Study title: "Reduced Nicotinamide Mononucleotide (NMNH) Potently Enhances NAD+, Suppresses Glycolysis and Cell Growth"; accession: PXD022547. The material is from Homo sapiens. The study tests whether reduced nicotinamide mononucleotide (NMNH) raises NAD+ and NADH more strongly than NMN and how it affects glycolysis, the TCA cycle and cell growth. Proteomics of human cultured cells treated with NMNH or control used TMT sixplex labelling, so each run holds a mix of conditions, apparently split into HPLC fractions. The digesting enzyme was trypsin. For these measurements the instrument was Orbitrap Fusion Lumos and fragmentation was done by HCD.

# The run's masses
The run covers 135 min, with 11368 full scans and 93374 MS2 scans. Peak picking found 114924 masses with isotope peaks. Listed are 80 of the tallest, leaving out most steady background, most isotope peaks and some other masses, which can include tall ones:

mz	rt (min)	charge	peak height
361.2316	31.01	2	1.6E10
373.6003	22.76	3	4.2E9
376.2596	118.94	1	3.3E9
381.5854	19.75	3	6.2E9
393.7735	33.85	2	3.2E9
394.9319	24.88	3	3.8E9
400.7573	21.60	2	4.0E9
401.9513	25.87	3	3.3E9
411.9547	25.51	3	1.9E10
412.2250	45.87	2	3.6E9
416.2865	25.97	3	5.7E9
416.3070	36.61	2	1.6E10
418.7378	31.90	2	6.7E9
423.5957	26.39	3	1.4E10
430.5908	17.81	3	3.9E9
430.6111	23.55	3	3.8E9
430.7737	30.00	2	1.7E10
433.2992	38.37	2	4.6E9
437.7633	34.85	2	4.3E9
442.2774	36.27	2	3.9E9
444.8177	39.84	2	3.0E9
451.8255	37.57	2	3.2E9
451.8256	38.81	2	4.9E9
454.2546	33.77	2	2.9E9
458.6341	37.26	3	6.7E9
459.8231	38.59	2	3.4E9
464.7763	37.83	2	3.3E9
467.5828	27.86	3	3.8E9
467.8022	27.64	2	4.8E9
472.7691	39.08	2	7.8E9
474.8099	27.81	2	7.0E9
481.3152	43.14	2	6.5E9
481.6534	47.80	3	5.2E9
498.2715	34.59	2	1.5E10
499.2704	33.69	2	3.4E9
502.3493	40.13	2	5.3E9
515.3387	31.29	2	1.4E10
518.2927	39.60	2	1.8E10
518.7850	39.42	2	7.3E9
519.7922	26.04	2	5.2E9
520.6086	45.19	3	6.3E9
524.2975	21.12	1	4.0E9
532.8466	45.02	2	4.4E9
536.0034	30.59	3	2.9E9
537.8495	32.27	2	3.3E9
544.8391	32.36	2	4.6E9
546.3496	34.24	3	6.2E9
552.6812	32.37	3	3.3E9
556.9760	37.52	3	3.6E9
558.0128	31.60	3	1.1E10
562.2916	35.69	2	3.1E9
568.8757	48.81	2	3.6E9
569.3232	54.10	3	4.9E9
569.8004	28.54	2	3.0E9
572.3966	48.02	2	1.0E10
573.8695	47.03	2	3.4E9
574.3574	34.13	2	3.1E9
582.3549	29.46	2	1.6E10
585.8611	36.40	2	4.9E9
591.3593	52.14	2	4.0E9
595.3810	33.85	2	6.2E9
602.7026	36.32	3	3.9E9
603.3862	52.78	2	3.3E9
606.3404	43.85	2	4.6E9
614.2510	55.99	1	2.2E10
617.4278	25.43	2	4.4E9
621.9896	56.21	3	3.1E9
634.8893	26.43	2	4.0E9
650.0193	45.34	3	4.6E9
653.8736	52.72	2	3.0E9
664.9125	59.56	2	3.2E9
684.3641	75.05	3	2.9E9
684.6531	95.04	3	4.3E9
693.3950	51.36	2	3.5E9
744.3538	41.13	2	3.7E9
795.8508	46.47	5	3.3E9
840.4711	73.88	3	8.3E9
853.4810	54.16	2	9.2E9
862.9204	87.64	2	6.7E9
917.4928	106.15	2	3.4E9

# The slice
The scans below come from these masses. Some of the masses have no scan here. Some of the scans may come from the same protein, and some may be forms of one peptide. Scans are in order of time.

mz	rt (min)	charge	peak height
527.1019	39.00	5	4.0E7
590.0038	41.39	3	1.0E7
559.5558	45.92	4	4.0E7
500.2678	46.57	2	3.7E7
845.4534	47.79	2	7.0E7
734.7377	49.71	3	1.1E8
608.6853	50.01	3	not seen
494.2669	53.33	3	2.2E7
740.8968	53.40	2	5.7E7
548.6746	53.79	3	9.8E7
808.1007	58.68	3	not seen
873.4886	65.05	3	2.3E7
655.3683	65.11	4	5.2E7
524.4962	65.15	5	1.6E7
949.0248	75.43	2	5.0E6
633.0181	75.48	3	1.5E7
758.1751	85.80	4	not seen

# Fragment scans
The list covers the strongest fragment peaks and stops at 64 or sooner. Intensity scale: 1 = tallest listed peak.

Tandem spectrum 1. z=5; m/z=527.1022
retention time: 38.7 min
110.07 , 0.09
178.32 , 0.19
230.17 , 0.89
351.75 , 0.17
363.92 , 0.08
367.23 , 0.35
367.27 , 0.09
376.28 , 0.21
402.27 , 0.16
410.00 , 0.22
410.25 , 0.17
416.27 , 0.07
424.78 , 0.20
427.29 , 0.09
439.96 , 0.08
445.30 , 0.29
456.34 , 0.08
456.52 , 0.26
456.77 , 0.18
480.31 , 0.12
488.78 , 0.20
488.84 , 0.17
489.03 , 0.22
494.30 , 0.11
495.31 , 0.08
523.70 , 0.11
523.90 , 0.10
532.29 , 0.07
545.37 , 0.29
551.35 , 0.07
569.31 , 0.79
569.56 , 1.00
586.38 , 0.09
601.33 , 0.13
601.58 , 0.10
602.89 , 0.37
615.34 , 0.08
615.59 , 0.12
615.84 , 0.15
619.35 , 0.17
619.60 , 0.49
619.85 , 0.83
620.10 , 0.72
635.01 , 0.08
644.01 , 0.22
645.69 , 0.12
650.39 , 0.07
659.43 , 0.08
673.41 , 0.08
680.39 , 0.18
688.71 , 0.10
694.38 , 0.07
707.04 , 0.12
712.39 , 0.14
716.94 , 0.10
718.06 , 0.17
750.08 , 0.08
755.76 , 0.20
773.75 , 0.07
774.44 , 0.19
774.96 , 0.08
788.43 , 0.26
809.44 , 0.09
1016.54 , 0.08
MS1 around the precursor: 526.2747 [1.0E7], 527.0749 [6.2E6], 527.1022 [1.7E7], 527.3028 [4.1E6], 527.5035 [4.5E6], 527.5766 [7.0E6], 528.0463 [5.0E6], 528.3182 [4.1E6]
First choice: none found

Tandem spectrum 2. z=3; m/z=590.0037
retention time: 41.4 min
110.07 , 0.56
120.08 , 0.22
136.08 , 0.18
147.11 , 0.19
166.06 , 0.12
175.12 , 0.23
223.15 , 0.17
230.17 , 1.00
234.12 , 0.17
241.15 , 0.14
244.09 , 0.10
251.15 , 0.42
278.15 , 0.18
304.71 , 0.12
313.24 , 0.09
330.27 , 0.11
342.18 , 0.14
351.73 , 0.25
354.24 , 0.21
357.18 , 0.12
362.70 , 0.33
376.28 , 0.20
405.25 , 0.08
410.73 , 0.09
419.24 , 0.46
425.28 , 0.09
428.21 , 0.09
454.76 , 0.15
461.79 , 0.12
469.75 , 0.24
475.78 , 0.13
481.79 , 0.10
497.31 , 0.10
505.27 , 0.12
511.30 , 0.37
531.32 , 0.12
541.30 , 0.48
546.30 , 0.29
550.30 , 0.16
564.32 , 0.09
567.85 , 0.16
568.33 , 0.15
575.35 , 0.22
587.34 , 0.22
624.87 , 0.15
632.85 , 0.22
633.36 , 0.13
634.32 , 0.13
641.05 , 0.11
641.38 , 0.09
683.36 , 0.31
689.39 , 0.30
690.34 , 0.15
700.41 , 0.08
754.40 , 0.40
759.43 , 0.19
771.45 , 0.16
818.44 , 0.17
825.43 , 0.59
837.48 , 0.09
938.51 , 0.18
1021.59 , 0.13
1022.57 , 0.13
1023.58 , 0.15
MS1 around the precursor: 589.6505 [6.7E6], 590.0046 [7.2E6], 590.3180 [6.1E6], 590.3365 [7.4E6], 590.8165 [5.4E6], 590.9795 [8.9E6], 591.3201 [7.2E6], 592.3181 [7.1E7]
First choice: unknown

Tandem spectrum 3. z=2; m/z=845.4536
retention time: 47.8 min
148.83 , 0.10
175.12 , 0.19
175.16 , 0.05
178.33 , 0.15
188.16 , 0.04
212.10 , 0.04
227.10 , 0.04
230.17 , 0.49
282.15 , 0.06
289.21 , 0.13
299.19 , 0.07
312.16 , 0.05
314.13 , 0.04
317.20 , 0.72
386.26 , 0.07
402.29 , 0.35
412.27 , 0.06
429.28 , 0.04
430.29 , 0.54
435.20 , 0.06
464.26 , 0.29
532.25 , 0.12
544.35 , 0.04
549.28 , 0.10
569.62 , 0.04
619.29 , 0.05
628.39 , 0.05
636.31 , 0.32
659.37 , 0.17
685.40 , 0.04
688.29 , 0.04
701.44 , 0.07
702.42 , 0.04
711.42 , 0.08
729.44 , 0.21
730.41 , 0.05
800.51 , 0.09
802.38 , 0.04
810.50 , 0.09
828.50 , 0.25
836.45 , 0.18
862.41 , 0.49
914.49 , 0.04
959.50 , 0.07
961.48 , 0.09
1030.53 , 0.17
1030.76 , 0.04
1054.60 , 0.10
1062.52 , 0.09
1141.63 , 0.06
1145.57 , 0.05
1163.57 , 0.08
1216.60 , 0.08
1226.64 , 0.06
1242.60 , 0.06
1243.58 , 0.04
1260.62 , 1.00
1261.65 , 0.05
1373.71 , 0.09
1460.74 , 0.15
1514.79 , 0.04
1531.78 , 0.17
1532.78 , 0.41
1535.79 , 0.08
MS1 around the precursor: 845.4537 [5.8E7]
First choice: [+229.1629]-SLPTTVPESPNYR (confidence 0.99)
Source protein: La-related protein 1 (LARP1, Q6PKG0)
Matched peaks: {"y1": 175.12, "internal-PN": 212.10, "internal-PE": 227.10, "whole tag": 230.17, "a1": 289.21, "b1": 317.20, "a2": 402.29, "b2-H2O": 412.27, "b2": 430.29, "y3-NH3": 435.20, "y4-NH3": 532.25, "y4": 549.28, "y5-NH3": 619.29, "b4": 628.39, "y5": 636.31, "internal-PESPNY": 688.29, "a5": 701.44, "b5-H2O": 711.42, "b5": 729.44, "a6": 800.51, "b6-H2O": 810.50, "b6": 828.50, "prec-H2O^2": 836.45, "y7": 862.41, "y8": 961.48, "b8": 1054.60, "y9": 1062.52, "b9": 1141.63, "y10-H2O": 1145.57, "y10": 1163.57, "y11-H2O": 1242.60, "y11": 1260.62, "y12": 1373.71}

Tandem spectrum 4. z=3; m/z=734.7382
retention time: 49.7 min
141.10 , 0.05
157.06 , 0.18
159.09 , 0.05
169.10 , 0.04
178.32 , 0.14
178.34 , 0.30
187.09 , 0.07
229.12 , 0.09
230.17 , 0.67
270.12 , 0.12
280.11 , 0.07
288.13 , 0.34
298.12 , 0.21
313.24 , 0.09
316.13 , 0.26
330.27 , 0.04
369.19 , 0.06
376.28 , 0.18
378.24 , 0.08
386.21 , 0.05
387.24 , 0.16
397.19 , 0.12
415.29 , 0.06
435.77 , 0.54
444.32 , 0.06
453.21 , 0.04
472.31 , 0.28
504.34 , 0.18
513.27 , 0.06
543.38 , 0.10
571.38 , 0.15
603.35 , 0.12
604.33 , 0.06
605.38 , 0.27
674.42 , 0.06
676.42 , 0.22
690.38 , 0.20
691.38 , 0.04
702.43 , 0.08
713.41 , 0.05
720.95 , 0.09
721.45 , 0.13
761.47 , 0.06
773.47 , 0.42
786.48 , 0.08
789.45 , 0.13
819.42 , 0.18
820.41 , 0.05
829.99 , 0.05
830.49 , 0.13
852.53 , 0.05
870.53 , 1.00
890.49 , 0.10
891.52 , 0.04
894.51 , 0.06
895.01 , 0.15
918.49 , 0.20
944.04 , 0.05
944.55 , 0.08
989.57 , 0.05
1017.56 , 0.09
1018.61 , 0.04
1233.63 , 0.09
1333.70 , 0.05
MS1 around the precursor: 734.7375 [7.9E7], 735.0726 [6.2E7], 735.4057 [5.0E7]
First choice: EWVESMGGK[+229.1629]VPPATQK[+229.1629] (confidence 0.99)
Source protein: Hsc70-interacting protein (ST13, P50502) (or a close relative)
Matched peaks: {"internal-PA-CO": 141.10, "W immonium": 159.09, "internal-PA": 169.10, "internal-VE": 229.12, "whole tag": 230.17, "a2": 288.13, "b2-H2O": 298.12, "b2": 316.13, "y1": 376.28, "y5-H2O^2": 378.24, "y5^2": 387.24, "b3-H2O": 397.19, "internal-GK[+229.1629]": 415.29, "y6^2": 435.77, "internal-GGK[+229.1629]": 472.31, "y2": 504.34, "internal-GGK[+229.1629]V": 571.38, "internal-MGGK[+229.1629]": 603.35, "y3": 605.38, "y4": 676.42, "y10^2": 720.95, "y10^2 isotope": 721.45, "y5": 773.47, "y11^2": 786.48, "y12^2": 829.99, "y6-H2O": 852.53, "y6": 870.53, "y13^2": 894.51, "y14^2": 944.04, "y14^2 isotope": 944.55, "b9": 1233.63}

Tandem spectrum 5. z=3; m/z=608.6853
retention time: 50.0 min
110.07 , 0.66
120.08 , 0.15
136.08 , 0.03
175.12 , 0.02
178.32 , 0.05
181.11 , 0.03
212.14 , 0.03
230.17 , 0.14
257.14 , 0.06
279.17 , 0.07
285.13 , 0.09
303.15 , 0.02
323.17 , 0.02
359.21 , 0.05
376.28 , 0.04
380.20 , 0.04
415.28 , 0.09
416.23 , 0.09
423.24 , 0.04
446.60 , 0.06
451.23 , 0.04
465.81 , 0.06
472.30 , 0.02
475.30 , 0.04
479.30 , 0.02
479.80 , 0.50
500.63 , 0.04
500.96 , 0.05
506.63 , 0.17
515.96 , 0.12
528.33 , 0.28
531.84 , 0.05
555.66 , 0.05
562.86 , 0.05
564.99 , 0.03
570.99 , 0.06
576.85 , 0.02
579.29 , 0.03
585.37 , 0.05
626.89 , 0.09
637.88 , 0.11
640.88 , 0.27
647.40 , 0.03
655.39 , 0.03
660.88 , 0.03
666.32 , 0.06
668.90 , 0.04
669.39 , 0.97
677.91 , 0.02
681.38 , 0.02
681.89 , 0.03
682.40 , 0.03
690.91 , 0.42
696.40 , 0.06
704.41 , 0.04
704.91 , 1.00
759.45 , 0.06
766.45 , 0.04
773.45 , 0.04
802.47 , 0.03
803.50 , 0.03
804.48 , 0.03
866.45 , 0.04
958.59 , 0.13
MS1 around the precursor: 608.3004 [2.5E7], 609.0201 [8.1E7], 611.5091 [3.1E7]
First choice: [+229.1629]-ELK[+229.1629]EPPQGAHFL (confidence 0.99)
Source protein: Dihydrofolate reductase (DHFR, P00374) (or a close relative)
Matched peaks: {"H immonium": 110.07, "F immonium": 120.08, "whole tag": 230.17, "internal-HF-CO": 257.14, "y2": 279.17, "internal-HF": 285.13, "internal-PPQ": 323.17, "b1": 359.21, "internal-PPQG": 380.20, "b3^2": 415.28, "y3": 416.23, "internal-PPQGA": 451.23, "b2": 472.30, "b4^2": 479.80, "b5^2": 528.33, "b6^2": 576.85, "b7^2": 640.88, "b8-NH3^2": 660.88, "b8^2": 669.39, "b9-NH3^2": 696.40, "b9^2": 704.91, "b10^2": 773.45, "y8": 866.45, "b4": 958.59}

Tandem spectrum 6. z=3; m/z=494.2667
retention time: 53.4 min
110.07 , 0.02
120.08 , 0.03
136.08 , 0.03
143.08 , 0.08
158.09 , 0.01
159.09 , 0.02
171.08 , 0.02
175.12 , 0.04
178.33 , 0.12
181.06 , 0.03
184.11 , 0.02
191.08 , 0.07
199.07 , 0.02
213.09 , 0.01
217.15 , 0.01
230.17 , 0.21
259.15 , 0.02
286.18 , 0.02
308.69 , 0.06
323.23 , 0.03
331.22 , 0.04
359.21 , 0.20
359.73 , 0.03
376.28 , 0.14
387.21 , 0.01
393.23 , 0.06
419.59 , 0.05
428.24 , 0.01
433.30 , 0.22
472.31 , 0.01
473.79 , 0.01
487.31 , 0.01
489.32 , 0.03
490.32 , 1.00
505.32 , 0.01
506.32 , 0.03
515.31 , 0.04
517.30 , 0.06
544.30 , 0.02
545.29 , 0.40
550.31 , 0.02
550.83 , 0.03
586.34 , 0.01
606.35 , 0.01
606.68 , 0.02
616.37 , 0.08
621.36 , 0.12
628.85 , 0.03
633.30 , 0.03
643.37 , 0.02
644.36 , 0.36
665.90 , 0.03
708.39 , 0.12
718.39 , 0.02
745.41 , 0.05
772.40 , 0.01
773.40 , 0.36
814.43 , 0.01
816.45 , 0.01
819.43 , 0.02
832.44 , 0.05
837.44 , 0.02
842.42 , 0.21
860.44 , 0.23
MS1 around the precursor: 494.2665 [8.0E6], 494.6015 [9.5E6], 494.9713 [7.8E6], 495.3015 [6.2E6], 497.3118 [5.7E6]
First choice: [+229.1629]-EWVESMGGK[+229.1629] (confidence 0.99)
Source protein: Hsc70-interacting protein (ST13, P50502) (or a close relative)
Matched peaks: {"W immonium": 159.09, "y2^2": 217.15, "whole tag": 230.17, "a1": 331.22, "b1": 359.21, "y1": 376.28, "y2": 433.30, "y3-H2O": 472.31, "y3": 490.32, "a2": 517.30, "b2": 545.29, "a3": 616.37, "y4": 621.36, "b3": 644.36, "y5": 708.39, "a4": 745.41, "b4": 773.40, "y6-H2O": 819.43, "a5": 832.44, "y6": 837.44, "b5-H2O": 842.42, "b5": 860.44}

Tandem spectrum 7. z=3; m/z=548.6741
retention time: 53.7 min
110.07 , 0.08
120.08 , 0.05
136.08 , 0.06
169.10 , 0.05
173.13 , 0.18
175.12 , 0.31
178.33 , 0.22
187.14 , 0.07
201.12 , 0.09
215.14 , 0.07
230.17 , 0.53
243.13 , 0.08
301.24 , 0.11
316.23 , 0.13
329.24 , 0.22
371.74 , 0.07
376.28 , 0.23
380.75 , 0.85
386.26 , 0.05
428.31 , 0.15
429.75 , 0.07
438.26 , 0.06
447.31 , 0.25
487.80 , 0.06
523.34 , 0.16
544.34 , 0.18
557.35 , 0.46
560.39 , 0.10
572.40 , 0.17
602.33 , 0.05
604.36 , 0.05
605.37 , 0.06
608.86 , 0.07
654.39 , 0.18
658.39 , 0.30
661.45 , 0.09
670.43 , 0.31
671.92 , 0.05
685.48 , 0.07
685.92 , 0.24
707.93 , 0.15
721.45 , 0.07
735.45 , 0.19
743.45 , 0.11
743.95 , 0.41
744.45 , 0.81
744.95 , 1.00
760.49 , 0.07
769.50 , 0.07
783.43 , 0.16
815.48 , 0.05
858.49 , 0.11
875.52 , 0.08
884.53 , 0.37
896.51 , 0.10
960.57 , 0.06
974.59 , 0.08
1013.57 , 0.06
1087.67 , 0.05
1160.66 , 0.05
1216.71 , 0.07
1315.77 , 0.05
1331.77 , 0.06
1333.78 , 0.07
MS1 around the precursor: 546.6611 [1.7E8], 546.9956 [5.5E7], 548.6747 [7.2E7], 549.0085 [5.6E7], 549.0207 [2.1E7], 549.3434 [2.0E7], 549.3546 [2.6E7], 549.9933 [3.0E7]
First choice: [+229.1629]-VVEIVDEK[+229.1629]VR (confidence 0.99)
Source protein: La-related protein 1 (LARP1, Q6PKG0)
Matched peaks: {"y1": 175.12, "internal-EI-CO": 215.14, "whole tag": 230.17, "internal-EI": 243.13, "a1": 301.24, "y3^2": 316.23, "b1": 329.24, "y4-H2O^2": 371.74, "y4^2": 380.75, "b2": 428.31, "y5-NH3^2": 429.75, "y5^2": 438.26, "y6^2": 487.80, "y7^2": 544.34, "b3": 557.35, "internal-DEK[+229.1629]": 602.33, "y8^2": 608.86, "y9^2": 658.39, "b4": 670.43, "b8^2": 685.92, "y4": 760.49, "b5": 769.50, "y5-NH3": 858.49, "y5": 875.52, "b6": 884.53, "y6": 974.59, "b7": 1013.57, "y7": 1087.67, "y8": 1216.71, "y9": 1315.77}

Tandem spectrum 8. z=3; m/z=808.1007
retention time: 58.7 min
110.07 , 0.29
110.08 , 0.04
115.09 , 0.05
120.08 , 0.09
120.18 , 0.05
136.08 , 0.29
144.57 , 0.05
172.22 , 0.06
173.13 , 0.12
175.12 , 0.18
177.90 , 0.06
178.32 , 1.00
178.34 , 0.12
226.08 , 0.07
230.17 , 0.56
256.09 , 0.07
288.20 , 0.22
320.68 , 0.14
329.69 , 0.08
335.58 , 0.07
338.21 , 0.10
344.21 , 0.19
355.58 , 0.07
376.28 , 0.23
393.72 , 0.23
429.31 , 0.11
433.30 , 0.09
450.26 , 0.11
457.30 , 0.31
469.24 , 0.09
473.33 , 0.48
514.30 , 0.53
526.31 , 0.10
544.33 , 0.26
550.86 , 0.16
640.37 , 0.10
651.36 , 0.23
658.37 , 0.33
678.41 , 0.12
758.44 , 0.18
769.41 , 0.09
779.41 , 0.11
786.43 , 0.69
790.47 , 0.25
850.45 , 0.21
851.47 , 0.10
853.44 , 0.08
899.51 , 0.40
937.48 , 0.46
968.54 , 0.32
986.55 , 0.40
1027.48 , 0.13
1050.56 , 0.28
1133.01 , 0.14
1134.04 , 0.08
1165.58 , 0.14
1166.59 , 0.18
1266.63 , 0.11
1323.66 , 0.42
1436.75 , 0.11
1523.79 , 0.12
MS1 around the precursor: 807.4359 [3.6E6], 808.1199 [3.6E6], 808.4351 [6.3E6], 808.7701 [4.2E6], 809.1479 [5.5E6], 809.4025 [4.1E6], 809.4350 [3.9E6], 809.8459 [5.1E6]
First choice: [+229.1629]-NISNQLSIGTDISAQHPELR (confidence 0.99)
Source protein: Secernin-2 (SCRN2, Q96FV2)
Matched peaks: {"H immonium": 110.07, "y1": 175.12, "whole tag": 230.17, "y2": 288.20, "b1": 344.21, "a2": 429.31, "b2": 457.30, "y8^2": 469.24, "y4": 514.30, "b3-H2O": 526.31, "b3": 544.33, "b4-H2O": 640.37, "y5": 651.36, "b4": 658.37, "a5": 758.44, "b5-NH3": 769.41, "y6": 779.41, "b5": 786.43, "y7": 850.45, "b6": 899.51, "y8": 937.48, "b7-H2O": 968.54, "b7": 986.55, "y9": 1050.56, "y10": 1165.58, "y10 isotope": 1166.59, "y11": 1266.63, "y12": 1323.66, "y13": 1436.75, "y14": 1523.79}

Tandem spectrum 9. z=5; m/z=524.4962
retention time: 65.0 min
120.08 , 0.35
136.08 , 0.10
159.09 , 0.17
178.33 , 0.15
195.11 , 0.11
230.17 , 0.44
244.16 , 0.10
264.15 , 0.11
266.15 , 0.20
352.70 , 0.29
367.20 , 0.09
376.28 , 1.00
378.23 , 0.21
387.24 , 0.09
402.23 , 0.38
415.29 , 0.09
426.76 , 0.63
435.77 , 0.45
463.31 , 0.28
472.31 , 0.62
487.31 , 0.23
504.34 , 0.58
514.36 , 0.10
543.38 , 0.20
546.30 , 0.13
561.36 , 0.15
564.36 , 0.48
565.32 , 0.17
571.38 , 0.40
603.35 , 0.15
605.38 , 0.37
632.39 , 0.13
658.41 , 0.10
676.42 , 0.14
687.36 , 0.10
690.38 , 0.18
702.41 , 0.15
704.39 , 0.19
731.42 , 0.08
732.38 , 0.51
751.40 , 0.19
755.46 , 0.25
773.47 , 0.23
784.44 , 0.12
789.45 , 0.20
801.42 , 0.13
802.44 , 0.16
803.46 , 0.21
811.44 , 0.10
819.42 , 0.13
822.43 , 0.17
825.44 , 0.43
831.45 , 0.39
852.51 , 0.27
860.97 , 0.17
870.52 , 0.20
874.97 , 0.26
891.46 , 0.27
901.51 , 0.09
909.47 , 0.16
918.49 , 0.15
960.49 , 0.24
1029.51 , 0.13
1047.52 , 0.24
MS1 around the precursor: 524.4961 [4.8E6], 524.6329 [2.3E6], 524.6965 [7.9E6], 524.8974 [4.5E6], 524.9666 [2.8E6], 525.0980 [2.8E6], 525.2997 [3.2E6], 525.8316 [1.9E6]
Against scan 4, the neutral mass is about 416.25 Da heavier. Shared peaks include that scan's y1, y2, y3, y4, y5, y5^2, y6 and y6^2. Shifted by that mass: that scan's b2 to 732.38 (b5 here).
First choice: FLREWVESMGGK[+229.1629]VPPATQK[+229.1629] (confidence 0.99)
Source protein: Hsc70-interacting protein (ST13, P50502) (or a close relative)
Matched peaks: {"F immonium": 120.08, "W immonium": 159.09, "internal-PP": 195.11, "whole tag": 230.17, "y2-NH3^2": 244.16, "internal-PPA": 266.15, "internal-PPAT": 367.20, "y1": 376.28, "y5-H2O^2": 378.23, "y5^2": 387.24, "internal-GK[+229.1629]": 415.29, "y6-H2O^2": 426.76, "y6^2": 435.77, "internal-GGK[+229.1629]": 472.31, "y2-NH3": 487.31, "y2": 504.34, "internal-GK[+229.1629]V": 514.36, "b4": 546.30, "internal-GGK[+229.1629]V": 571.38, "internal-MGGK[+229.1629]": 603.35, "y3": 605.38, "y4-H2O": 658.41, "y4": 676.42, "a5": 704.39, "b5": 732.38, "y5-H2O": 755.46, "y5": 773.47, "a6": 803.46, "b12^2": 825.44, "b6": 831.45, "y6-H2O": 852.51, "y6": 870.52, "b13^2": 874.97, "b7": 960.49, "b8-H2O": 1029.51, "b8": 1047.52}

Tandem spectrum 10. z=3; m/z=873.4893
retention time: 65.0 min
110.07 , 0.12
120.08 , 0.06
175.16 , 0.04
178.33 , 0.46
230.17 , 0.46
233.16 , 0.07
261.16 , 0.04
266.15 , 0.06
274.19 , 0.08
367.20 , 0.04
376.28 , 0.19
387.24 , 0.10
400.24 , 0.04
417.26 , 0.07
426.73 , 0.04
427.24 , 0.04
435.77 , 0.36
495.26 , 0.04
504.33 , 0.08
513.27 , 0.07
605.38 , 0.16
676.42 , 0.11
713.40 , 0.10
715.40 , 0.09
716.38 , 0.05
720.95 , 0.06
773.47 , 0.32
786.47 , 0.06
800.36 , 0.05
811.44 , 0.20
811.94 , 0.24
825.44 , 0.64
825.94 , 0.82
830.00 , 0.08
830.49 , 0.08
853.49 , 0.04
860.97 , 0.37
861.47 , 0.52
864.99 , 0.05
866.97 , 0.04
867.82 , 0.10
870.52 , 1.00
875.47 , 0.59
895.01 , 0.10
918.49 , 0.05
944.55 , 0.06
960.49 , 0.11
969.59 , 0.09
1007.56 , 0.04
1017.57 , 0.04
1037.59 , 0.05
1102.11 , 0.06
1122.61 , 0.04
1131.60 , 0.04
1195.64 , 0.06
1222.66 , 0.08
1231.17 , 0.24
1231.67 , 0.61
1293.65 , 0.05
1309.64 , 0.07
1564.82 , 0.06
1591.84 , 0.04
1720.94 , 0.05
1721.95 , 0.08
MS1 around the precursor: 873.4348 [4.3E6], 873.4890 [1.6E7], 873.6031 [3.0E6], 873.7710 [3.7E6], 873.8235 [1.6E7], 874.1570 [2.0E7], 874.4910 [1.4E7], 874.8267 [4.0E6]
Same neutral mass as scan 9, at another charge and at about the same time. The peaks in common include scan 9's y1, y2, y3, y4, y5, y5^2, y6 and y6^2.
First choice: FLREWVESMGGK[+229.1629]VPPATQK[+229.1629] (confidence 0.99)
Source protein: Hsc70-interacting protein (ST13, P50502) (or a close relative)
Matched peaks: {"F immonium": 120.08, "whole tag": 230.17, "a2": 233.16, "b2": 261.16, "internal-PPA": 266.15, "y1": 376.28, "y5^2": 387.24, "b3-NH3": 400.24, "b3": 417.26, "y6^2": 435.77, "y2": 504.33, "y3": 605.38, "y4": 676.42, "y10^2": 720.95, "y5": 773.47, "y11^2": 786.47, "b12^2": 825.44, "b12^2 isotope": 825.94, "y12^2": 830.00, "y6-NH3": 853.49, "prec-NH3^3": 867.82, "y6": 870.52, "b7": 960.49, "y7": 969.59, "b16^2": 1007.56}

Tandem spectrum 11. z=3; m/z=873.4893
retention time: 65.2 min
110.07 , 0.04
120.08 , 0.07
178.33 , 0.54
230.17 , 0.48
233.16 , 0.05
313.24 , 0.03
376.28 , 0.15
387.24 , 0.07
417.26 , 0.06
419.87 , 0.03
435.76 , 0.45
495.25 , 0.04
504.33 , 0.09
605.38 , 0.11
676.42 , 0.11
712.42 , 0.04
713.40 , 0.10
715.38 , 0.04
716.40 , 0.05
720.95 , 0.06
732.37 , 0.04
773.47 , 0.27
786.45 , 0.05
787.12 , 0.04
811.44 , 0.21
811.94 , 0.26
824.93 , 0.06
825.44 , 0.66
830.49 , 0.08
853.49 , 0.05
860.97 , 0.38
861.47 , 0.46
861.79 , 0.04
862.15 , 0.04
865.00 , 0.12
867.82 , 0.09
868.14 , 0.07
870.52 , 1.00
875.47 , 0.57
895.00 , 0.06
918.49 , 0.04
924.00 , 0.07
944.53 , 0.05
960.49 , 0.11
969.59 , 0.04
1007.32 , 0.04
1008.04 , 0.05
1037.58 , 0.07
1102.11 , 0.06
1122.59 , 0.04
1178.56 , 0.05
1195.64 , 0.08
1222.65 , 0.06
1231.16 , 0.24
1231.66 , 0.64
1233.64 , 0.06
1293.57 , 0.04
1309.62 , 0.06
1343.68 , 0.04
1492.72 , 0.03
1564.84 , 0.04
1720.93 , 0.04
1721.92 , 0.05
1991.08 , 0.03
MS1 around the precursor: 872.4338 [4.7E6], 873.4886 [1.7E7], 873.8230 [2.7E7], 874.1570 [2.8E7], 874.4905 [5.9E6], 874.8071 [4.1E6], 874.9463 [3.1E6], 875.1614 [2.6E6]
Same precursor as scan 10 and at about the same time. Recurring here: that scan's y3, y4, y5, y5^2, y6, y6^2, y7 and y10^2.
First choice: FLREWVESMGGK[+229.1629]VPPATQK[+229.1629] (confidence 0.99)
Source protein: Hsc70-interacting protein (ST13, P50502) (or a close relative)
Matched peaks: {"F immonium": 120.08, "whole tag": 230.17, "a2": 233.16, "y1": 376.28, "y5^2": 387.24, "b3": 417.26, "y6^2": 435.76, "internal-PPATQ": 495.25, "y2": 504.33, "y3": 605.38, "y4": 676.42, "y10^2": 720.95, "y5": 773.47, "b12^2": 825.44, "prec-NH3^3": 867.82, "y6": 870.52, "b7": 960.49, "y7": 969.59, "b9": 1178.56}

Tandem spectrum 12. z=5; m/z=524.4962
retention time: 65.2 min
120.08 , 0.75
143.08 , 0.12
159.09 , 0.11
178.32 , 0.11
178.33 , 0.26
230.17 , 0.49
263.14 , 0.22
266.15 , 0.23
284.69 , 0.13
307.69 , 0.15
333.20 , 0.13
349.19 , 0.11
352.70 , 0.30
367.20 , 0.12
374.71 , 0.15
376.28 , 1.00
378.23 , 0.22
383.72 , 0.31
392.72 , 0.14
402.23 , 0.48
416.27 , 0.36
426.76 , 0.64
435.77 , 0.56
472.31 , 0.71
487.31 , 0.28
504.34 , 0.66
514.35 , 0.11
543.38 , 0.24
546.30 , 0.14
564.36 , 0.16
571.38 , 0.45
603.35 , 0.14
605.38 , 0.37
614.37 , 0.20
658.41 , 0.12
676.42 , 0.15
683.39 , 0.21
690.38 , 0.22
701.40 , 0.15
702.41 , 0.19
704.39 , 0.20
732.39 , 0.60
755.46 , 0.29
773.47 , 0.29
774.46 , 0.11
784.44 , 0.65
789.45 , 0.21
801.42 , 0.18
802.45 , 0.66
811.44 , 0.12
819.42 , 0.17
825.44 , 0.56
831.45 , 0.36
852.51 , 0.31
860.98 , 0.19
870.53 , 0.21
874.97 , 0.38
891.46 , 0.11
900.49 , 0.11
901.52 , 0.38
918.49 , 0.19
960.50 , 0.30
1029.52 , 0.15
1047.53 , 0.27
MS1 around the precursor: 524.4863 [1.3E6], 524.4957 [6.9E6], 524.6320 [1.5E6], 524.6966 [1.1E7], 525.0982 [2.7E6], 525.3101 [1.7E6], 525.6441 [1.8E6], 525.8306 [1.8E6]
The same precursor as scan 9 and at about the same time. The peaks in common include scan 9's b13^2, y1, y2, y3, y4, y5, y6 and y6^2.
First choice: FLREWVESMGGK[+229.1629]VPPATQK[+229.1629] (confidence 0.99)
Source protein: Hsc70-interacting protein (ST13, P50502) (or a close relative)
Matched peaks: {"F immonium": 120.08, "W immonium": 159.09, "whole tag": 230.17, "internal-PPA": 266.15, "internal-PPAT": 367.20, "y1": 376.28, "y5-H2O^2": 378.23, "y6-H2O^2": 426.76, "y6^2": 435.77, "internal-GGK[+229.1629]": 472.31, "y2-NH3": 487.31, "y2": 504.34, "internal-GK[+229.1629]V": 514.35, "b4": 546.30, "internal-GGK[+229.1629]V": 571.38, "internal-MGGK[+229.1629]": 603.35, "y3": 605.38, "y4-H2O": 658.41, "y4": 676.42, "a5": 704.39, "b5": 732.39, "y5-H2O": 755.46, "y5": 773.47, "b12^2": 825.44, "b6": 831.45, "y6-H2O": 852.51, "y6": 870.53, "b13^2": 874.97, "b7": 960.50, "b8-H2O": 1029.52, "b8": 1047.53}

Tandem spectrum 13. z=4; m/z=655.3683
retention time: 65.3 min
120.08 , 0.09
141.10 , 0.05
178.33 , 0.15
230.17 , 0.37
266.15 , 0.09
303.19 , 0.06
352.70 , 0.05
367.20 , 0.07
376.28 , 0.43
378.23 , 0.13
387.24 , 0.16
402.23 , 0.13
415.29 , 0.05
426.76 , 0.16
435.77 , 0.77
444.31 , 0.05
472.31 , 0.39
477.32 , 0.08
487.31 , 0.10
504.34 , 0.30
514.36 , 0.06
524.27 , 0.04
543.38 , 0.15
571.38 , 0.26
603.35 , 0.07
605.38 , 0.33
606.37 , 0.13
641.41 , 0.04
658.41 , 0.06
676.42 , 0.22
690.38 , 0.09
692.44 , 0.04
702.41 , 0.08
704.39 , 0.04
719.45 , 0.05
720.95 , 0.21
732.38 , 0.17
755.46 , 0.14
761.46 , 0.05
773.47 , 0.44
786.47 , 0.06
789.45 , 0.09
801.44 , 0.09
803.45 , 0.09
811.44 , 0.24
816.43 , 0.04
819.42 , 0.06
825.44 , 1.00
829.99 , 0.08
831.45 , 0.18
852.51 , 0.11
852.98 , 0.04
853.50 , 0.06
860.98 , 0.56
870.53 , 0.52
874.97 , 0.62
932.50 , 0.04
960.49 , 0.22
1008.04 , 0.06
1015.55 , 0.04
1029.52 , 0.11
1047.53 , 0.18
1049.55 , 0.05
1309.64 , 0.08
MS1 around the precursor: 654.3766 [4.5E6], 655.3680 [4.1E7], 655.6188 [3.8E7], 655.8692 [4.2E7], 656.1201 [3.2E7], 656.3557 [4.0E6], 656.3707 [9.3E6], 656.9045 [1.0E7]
The same neutral mass as scan 9, at another charge and at about the same time. Shared peaks include that scan's y1, y2, y3, y4, y5, y5^2, y6 and y6^2.
First choice: FLREWVESMGGK[+229.1629]VPPATQK[+229.1629] (confidence 0.99)
Source protein: Hsc70-interacting protein (ST13, P50502) (or a close relative)
Matched peaks: {"F immonium": 120.08, "whole tag": 230.17, "internal-PPA": 266.15, "y3^2": 303.19, "internal-PPAT": 367.20, "y1": 376.28, "y5-H2O^2": 378.23, "y5^2": 387.24, "internal-GK[+229.1629]": 415.29, "y6-H2O^2": 426.76, "y6^2": 435.77, "internal-GGK[+229.1629]": 472.31, "y2-NH3": 487.31, "y2": 504.34, "internal-GK[+229.1629]V": 514.36, "b8^2": 524.27, "internal-GGK[+229.1629]V": 571.38, "internal-MGGK[+229.1629]": 603.35, "y3": 605.38, "y4-H2O": 658.41, "y4": 676.42, "y9^2": 692.44, "a5": 704.39, "y10^2": 720.95, "b5": 732.38, "y5-H2O": 755.46, "y5": 773.47, "y11^2": 786.47, "a6": 803.45, "b12-H2O^2": 816.43, "b12^2": 825.44, "y12^2": 829.99, "b6": 831.45, "y6-H2O": 852.51, "y6-NH3": 853.50, "y6": 870.53, "b13^2": 874.97, "a7": 932.50, "b7": 960.49, "b8-H2O": 1029.52, "b8": 1047.53, "b17-NH3^2": 1049.55}

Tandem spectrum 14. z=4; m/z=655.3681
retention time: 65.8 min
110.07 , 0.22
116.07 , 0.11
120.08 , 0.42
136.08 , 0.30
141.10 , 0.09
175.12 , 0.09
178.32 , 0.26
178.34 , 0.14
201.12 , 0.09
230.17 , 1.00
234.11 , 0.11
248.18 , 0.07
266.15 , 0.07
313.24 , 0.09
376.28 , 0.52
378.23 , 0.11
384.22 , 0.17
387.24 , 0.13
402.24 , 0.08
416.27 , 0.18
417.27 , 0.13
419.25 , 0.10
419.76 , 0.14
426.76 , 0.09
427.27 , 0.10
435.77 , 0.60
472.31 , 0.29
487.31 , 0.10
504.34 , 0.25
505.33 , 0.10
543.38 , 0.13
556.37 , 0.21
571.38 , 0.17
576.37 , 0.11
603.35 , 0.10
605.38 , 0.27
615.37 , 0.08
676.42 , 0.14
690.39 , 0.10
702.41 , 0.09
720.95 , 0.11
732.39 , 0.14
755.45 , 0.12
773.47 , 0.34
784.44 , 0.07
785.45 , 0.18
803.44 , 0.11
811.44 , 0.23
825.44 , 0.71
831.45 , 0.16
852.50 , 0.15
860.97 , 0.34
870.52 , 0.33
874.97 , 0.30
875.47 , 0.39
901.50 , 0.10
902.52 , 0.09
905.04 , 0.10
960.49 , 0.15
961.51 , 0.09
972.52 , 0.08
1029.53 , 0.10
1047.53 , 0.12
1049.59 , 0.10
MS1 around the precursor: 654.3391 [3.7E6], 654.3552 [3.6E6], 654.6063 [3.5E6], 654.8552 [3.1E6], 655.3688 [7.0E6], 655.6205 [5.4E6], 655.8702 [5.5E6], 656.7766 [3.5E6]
The same precursor as scan 13 and at about the same time. The peaks in common include scan 13's y2, y3, y4, y5, y5^2, y6, y6^2 and y10^2.
First choice: FLREWVESMGGK[+229.1629]VPPATQK[+229.1629] (confidence 0.99)
Source protein: Hsc70-interacting protein (ST13, P50502) (or a close relative)
Matched peaks: {"F immonium": 120.08, "whole tag": 230.17, "internal-PPA": 266.15, "y1": 376.28, "y5-H2O^2": 378.23, "y5^2": 387.24, "y6-H2O^2": 426.76, "y6^2": 435.77, "internal-GGK[+229.1629]": 472.31, "y2-NH3": 487.31, "y2": 504.34, "internal-GGK[+229.1629]V": 571.38, "internal-MGGK[+229.1629]": 603.35, "y3": 605.38, "y4": 676.42, "y10^2": 720.95, "b5": 732.39, "y5-H2O": 755.45, "y5": 773.47, "b12^2": 825.44, "b6": 831.45, "y6-H2O": 852.50, "y6": 870.52, "b13^2": 874.97, "b13^2 isotope": 875.47, "b7": 960.49, "b8-H2O": 1029.53, "b8": 1047.53}

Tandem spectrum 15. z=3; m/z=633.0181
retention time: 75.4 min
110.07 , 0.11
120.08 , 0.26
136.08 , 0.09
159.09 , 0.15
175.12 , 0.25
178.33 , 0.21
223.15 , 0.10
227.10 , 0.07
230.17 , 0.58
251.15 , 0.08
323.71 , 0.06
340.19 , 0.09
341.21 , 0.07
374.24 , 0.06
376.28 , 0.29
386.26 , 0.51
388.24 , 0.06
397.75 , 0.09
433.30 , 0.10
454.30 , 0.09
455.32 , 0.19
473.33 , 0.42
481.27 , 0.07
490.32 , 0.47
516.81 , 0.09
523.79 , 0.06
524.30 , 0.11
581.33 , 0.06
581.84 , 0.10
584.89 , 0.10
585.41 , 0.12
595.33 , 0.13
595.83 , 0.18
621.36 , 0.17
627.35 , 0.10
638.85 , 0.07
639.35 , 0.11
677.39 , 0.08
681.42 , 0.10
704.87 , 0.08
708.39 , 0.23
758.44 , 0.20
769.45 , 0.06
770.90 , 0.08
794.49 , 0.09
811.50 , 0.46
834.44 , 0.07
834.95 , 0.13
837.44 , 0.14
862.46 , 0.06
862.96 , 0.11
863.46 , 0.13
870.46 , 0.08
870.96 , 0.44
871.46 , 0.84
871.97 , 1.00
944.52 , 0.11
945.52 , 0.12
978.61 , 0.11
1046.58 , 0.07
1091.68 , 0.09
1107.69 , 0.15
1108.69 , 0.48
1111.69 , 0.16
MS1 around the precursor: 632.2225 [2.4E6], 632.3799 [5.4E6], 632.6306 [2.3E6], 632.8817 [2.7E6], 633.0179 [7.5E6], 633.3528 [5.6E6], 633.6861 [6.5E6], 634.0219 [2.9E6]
Relative to scan 6, this peptide measures about 416.25 Da heavier. The peaks in common include scan 6's y1, y2, y4, y5 and y6.
First choice: [+229.1629]-FLREWVESMGGK[+229.1629] (confidence 0.99)
Source protein: Hsc70-interacting protein (ST13, P50502) (or a close relative)
Matched peaks: {"F immonium": 120.08, "W immonium": 159.09, "whole tag": 230.17, "b3^2": 323.71, "y1": 376.28, "b4^2": 388.24, "y2": 433.30, "b5^2": 481.27, "b2": 490.32, "b7^2": 595.33, "b7^2 isotope": 595.83, "y4": 621.36, "prec-NH3^3": 627.35, "b8^2": 638.85, "y5": 708.39, "b4-NH3": 758.44, "y6": 837.44, "b5-NH3": 944.52, "b5-NH3 isotope": 945.52}

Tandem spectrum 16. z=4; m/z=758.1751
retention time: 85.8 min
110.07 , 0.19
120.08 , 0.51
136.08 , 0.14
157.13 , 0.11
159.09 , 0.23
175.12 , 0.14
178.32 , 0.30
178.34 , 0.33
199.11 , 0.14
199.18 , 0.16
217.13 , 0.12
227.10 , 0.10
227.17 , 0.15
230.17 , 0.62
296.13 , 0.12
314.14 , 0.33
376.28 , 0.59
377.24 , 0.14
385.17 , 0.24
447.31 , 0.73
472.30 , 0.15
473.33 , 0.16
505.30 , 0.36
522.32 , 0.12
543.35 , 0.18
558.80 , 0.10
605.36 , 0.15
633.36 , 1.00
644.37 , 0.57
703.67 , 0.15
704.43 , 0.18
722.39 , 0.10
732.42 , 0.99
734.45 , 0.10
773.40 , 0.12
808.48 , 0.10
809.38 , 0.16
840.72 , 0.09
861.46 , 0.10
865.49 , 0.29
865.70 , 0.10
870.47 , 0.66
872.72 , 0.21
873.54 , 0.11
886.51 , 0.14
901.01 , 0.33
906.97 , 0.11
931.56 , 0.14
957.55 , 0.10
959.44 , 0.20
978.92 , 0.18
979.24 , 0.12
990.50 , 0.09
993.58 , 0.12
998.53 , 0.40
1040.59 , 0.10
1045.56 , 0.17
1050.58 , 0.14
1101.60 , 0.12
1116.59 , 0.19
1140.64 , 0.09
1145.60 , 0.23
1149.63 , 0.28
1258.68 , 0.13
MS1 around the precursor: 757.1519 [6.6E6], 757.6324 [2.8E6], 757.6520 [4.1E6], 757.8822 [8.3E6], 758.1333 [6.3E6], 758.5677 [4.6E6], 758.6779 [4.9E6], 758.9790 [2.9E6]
First choice: [+229.1629]-FQQVPTDALANK[+229.1629]LFGAPEPSTIAR (confidence 0.99)
Source protein: La-related protein 1 (LARP1, Q6PKG0)
Matched peaks: {"F immonium": 120.08, "y1": 175.12, "internal-PT": 199.11, "internal-PE": 227.10, "whole tag": 230.17, "internal-PTD-H2O": 296.13, "internal-PTD": 314.14, "b1": 377.24, "internal-PTDA": 385.17, "b2": 505.30, "internal-ANK[+229.1629]": 543.35, "a3": 605.36, "b3": 633.36, "y6": 644.37, "a4": 704.43, "b4": 732.42, "y13^2": 808.48, "y14^2": 865.49, "y8": 870.47, "b12^2": 886.51, "y15^2": 901.01, "y16^2": 957.55, "y10": 998.53, "b7": 1045.56, "y18^2": 1050.58, "b8": 1116.59, "y20-H2O^2": 1140.64, "y11": 1145.60, "y20^2": 1149.63, "y12": 1258.68}

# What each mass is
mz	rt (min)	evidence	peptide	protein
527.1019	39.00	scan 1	unknown	-
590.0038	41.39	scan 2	unknown	-
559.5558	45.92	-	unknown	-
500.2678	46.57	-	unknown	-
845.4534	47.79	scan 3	[+229.1629]-SLPTTVPESPNYR	LARP1
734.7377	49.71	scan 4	EWVESMGGK[+229.1629]VPPATQK[+229.1629]	ST13 (or a close relative)
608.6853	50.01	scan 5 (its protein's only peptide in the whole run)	[+229.1629]-ELK[+229.1629]EPPQGAHFL	DHFR (or a close relative) (rests on one peptide)
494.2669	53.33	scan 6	[+229.1629]-EWVESMGGK[+229.1629]	ST13 (or a close relative)
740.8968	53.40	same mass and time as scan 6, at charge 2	[+229.1629]-EWVESMGGK[+229.1629]	ST13 (or a close relative)
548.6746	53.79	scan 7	[+229.1629]-VVEIVDEK[+229.1629]VR	LARP1
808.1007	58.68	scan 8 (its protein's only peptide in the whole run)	[+229.1629]-NISNQLSIGTDISAQHPELR	SCRN2 (rests on one peptide)
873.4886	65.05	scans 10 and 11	FLREWVESMGGK[+229.1629]VPPATQK[+229.1629]	ST13 (or a close relative)
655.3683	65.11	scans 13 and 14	FLREWVESMGGK[+229.1629]VPPATQK[+229.1629]	ST13 (or a close relative)
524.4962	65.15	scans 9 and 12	FLREWVESMGGK[+229.1629]VPPATQK[+229.1629]	ST13 (or a close relative)
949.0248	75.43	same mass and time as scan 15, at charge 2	[+229.1629]-FLREWVESMGGK[+229.1629]	ST13 (or a close relative)
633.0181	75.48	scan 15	[+229.1629]-FLREWVESMGGK[+229.1629]	ST13 (or a close relative)
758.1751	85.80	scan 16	[+229.1629]-FQQVPTDALANK[+229.1629]LFGAPEPSTIAR	LARP1

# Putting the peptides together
- Scans 3, 7 and 16: 3 peptides of La-related protein 1 (LARP1, Q6PKG0). These scans cover residues 466-475 and 742-778 of its 1096 residues.
- Scans 4, 6, 9, 10, 11, 12, 13, 14 and 15: 4 peptides of Hsc70-interacting protein (ST13, P50502). These scans cover residues 30-48 of its 369 residues. Each could also come from a close relative.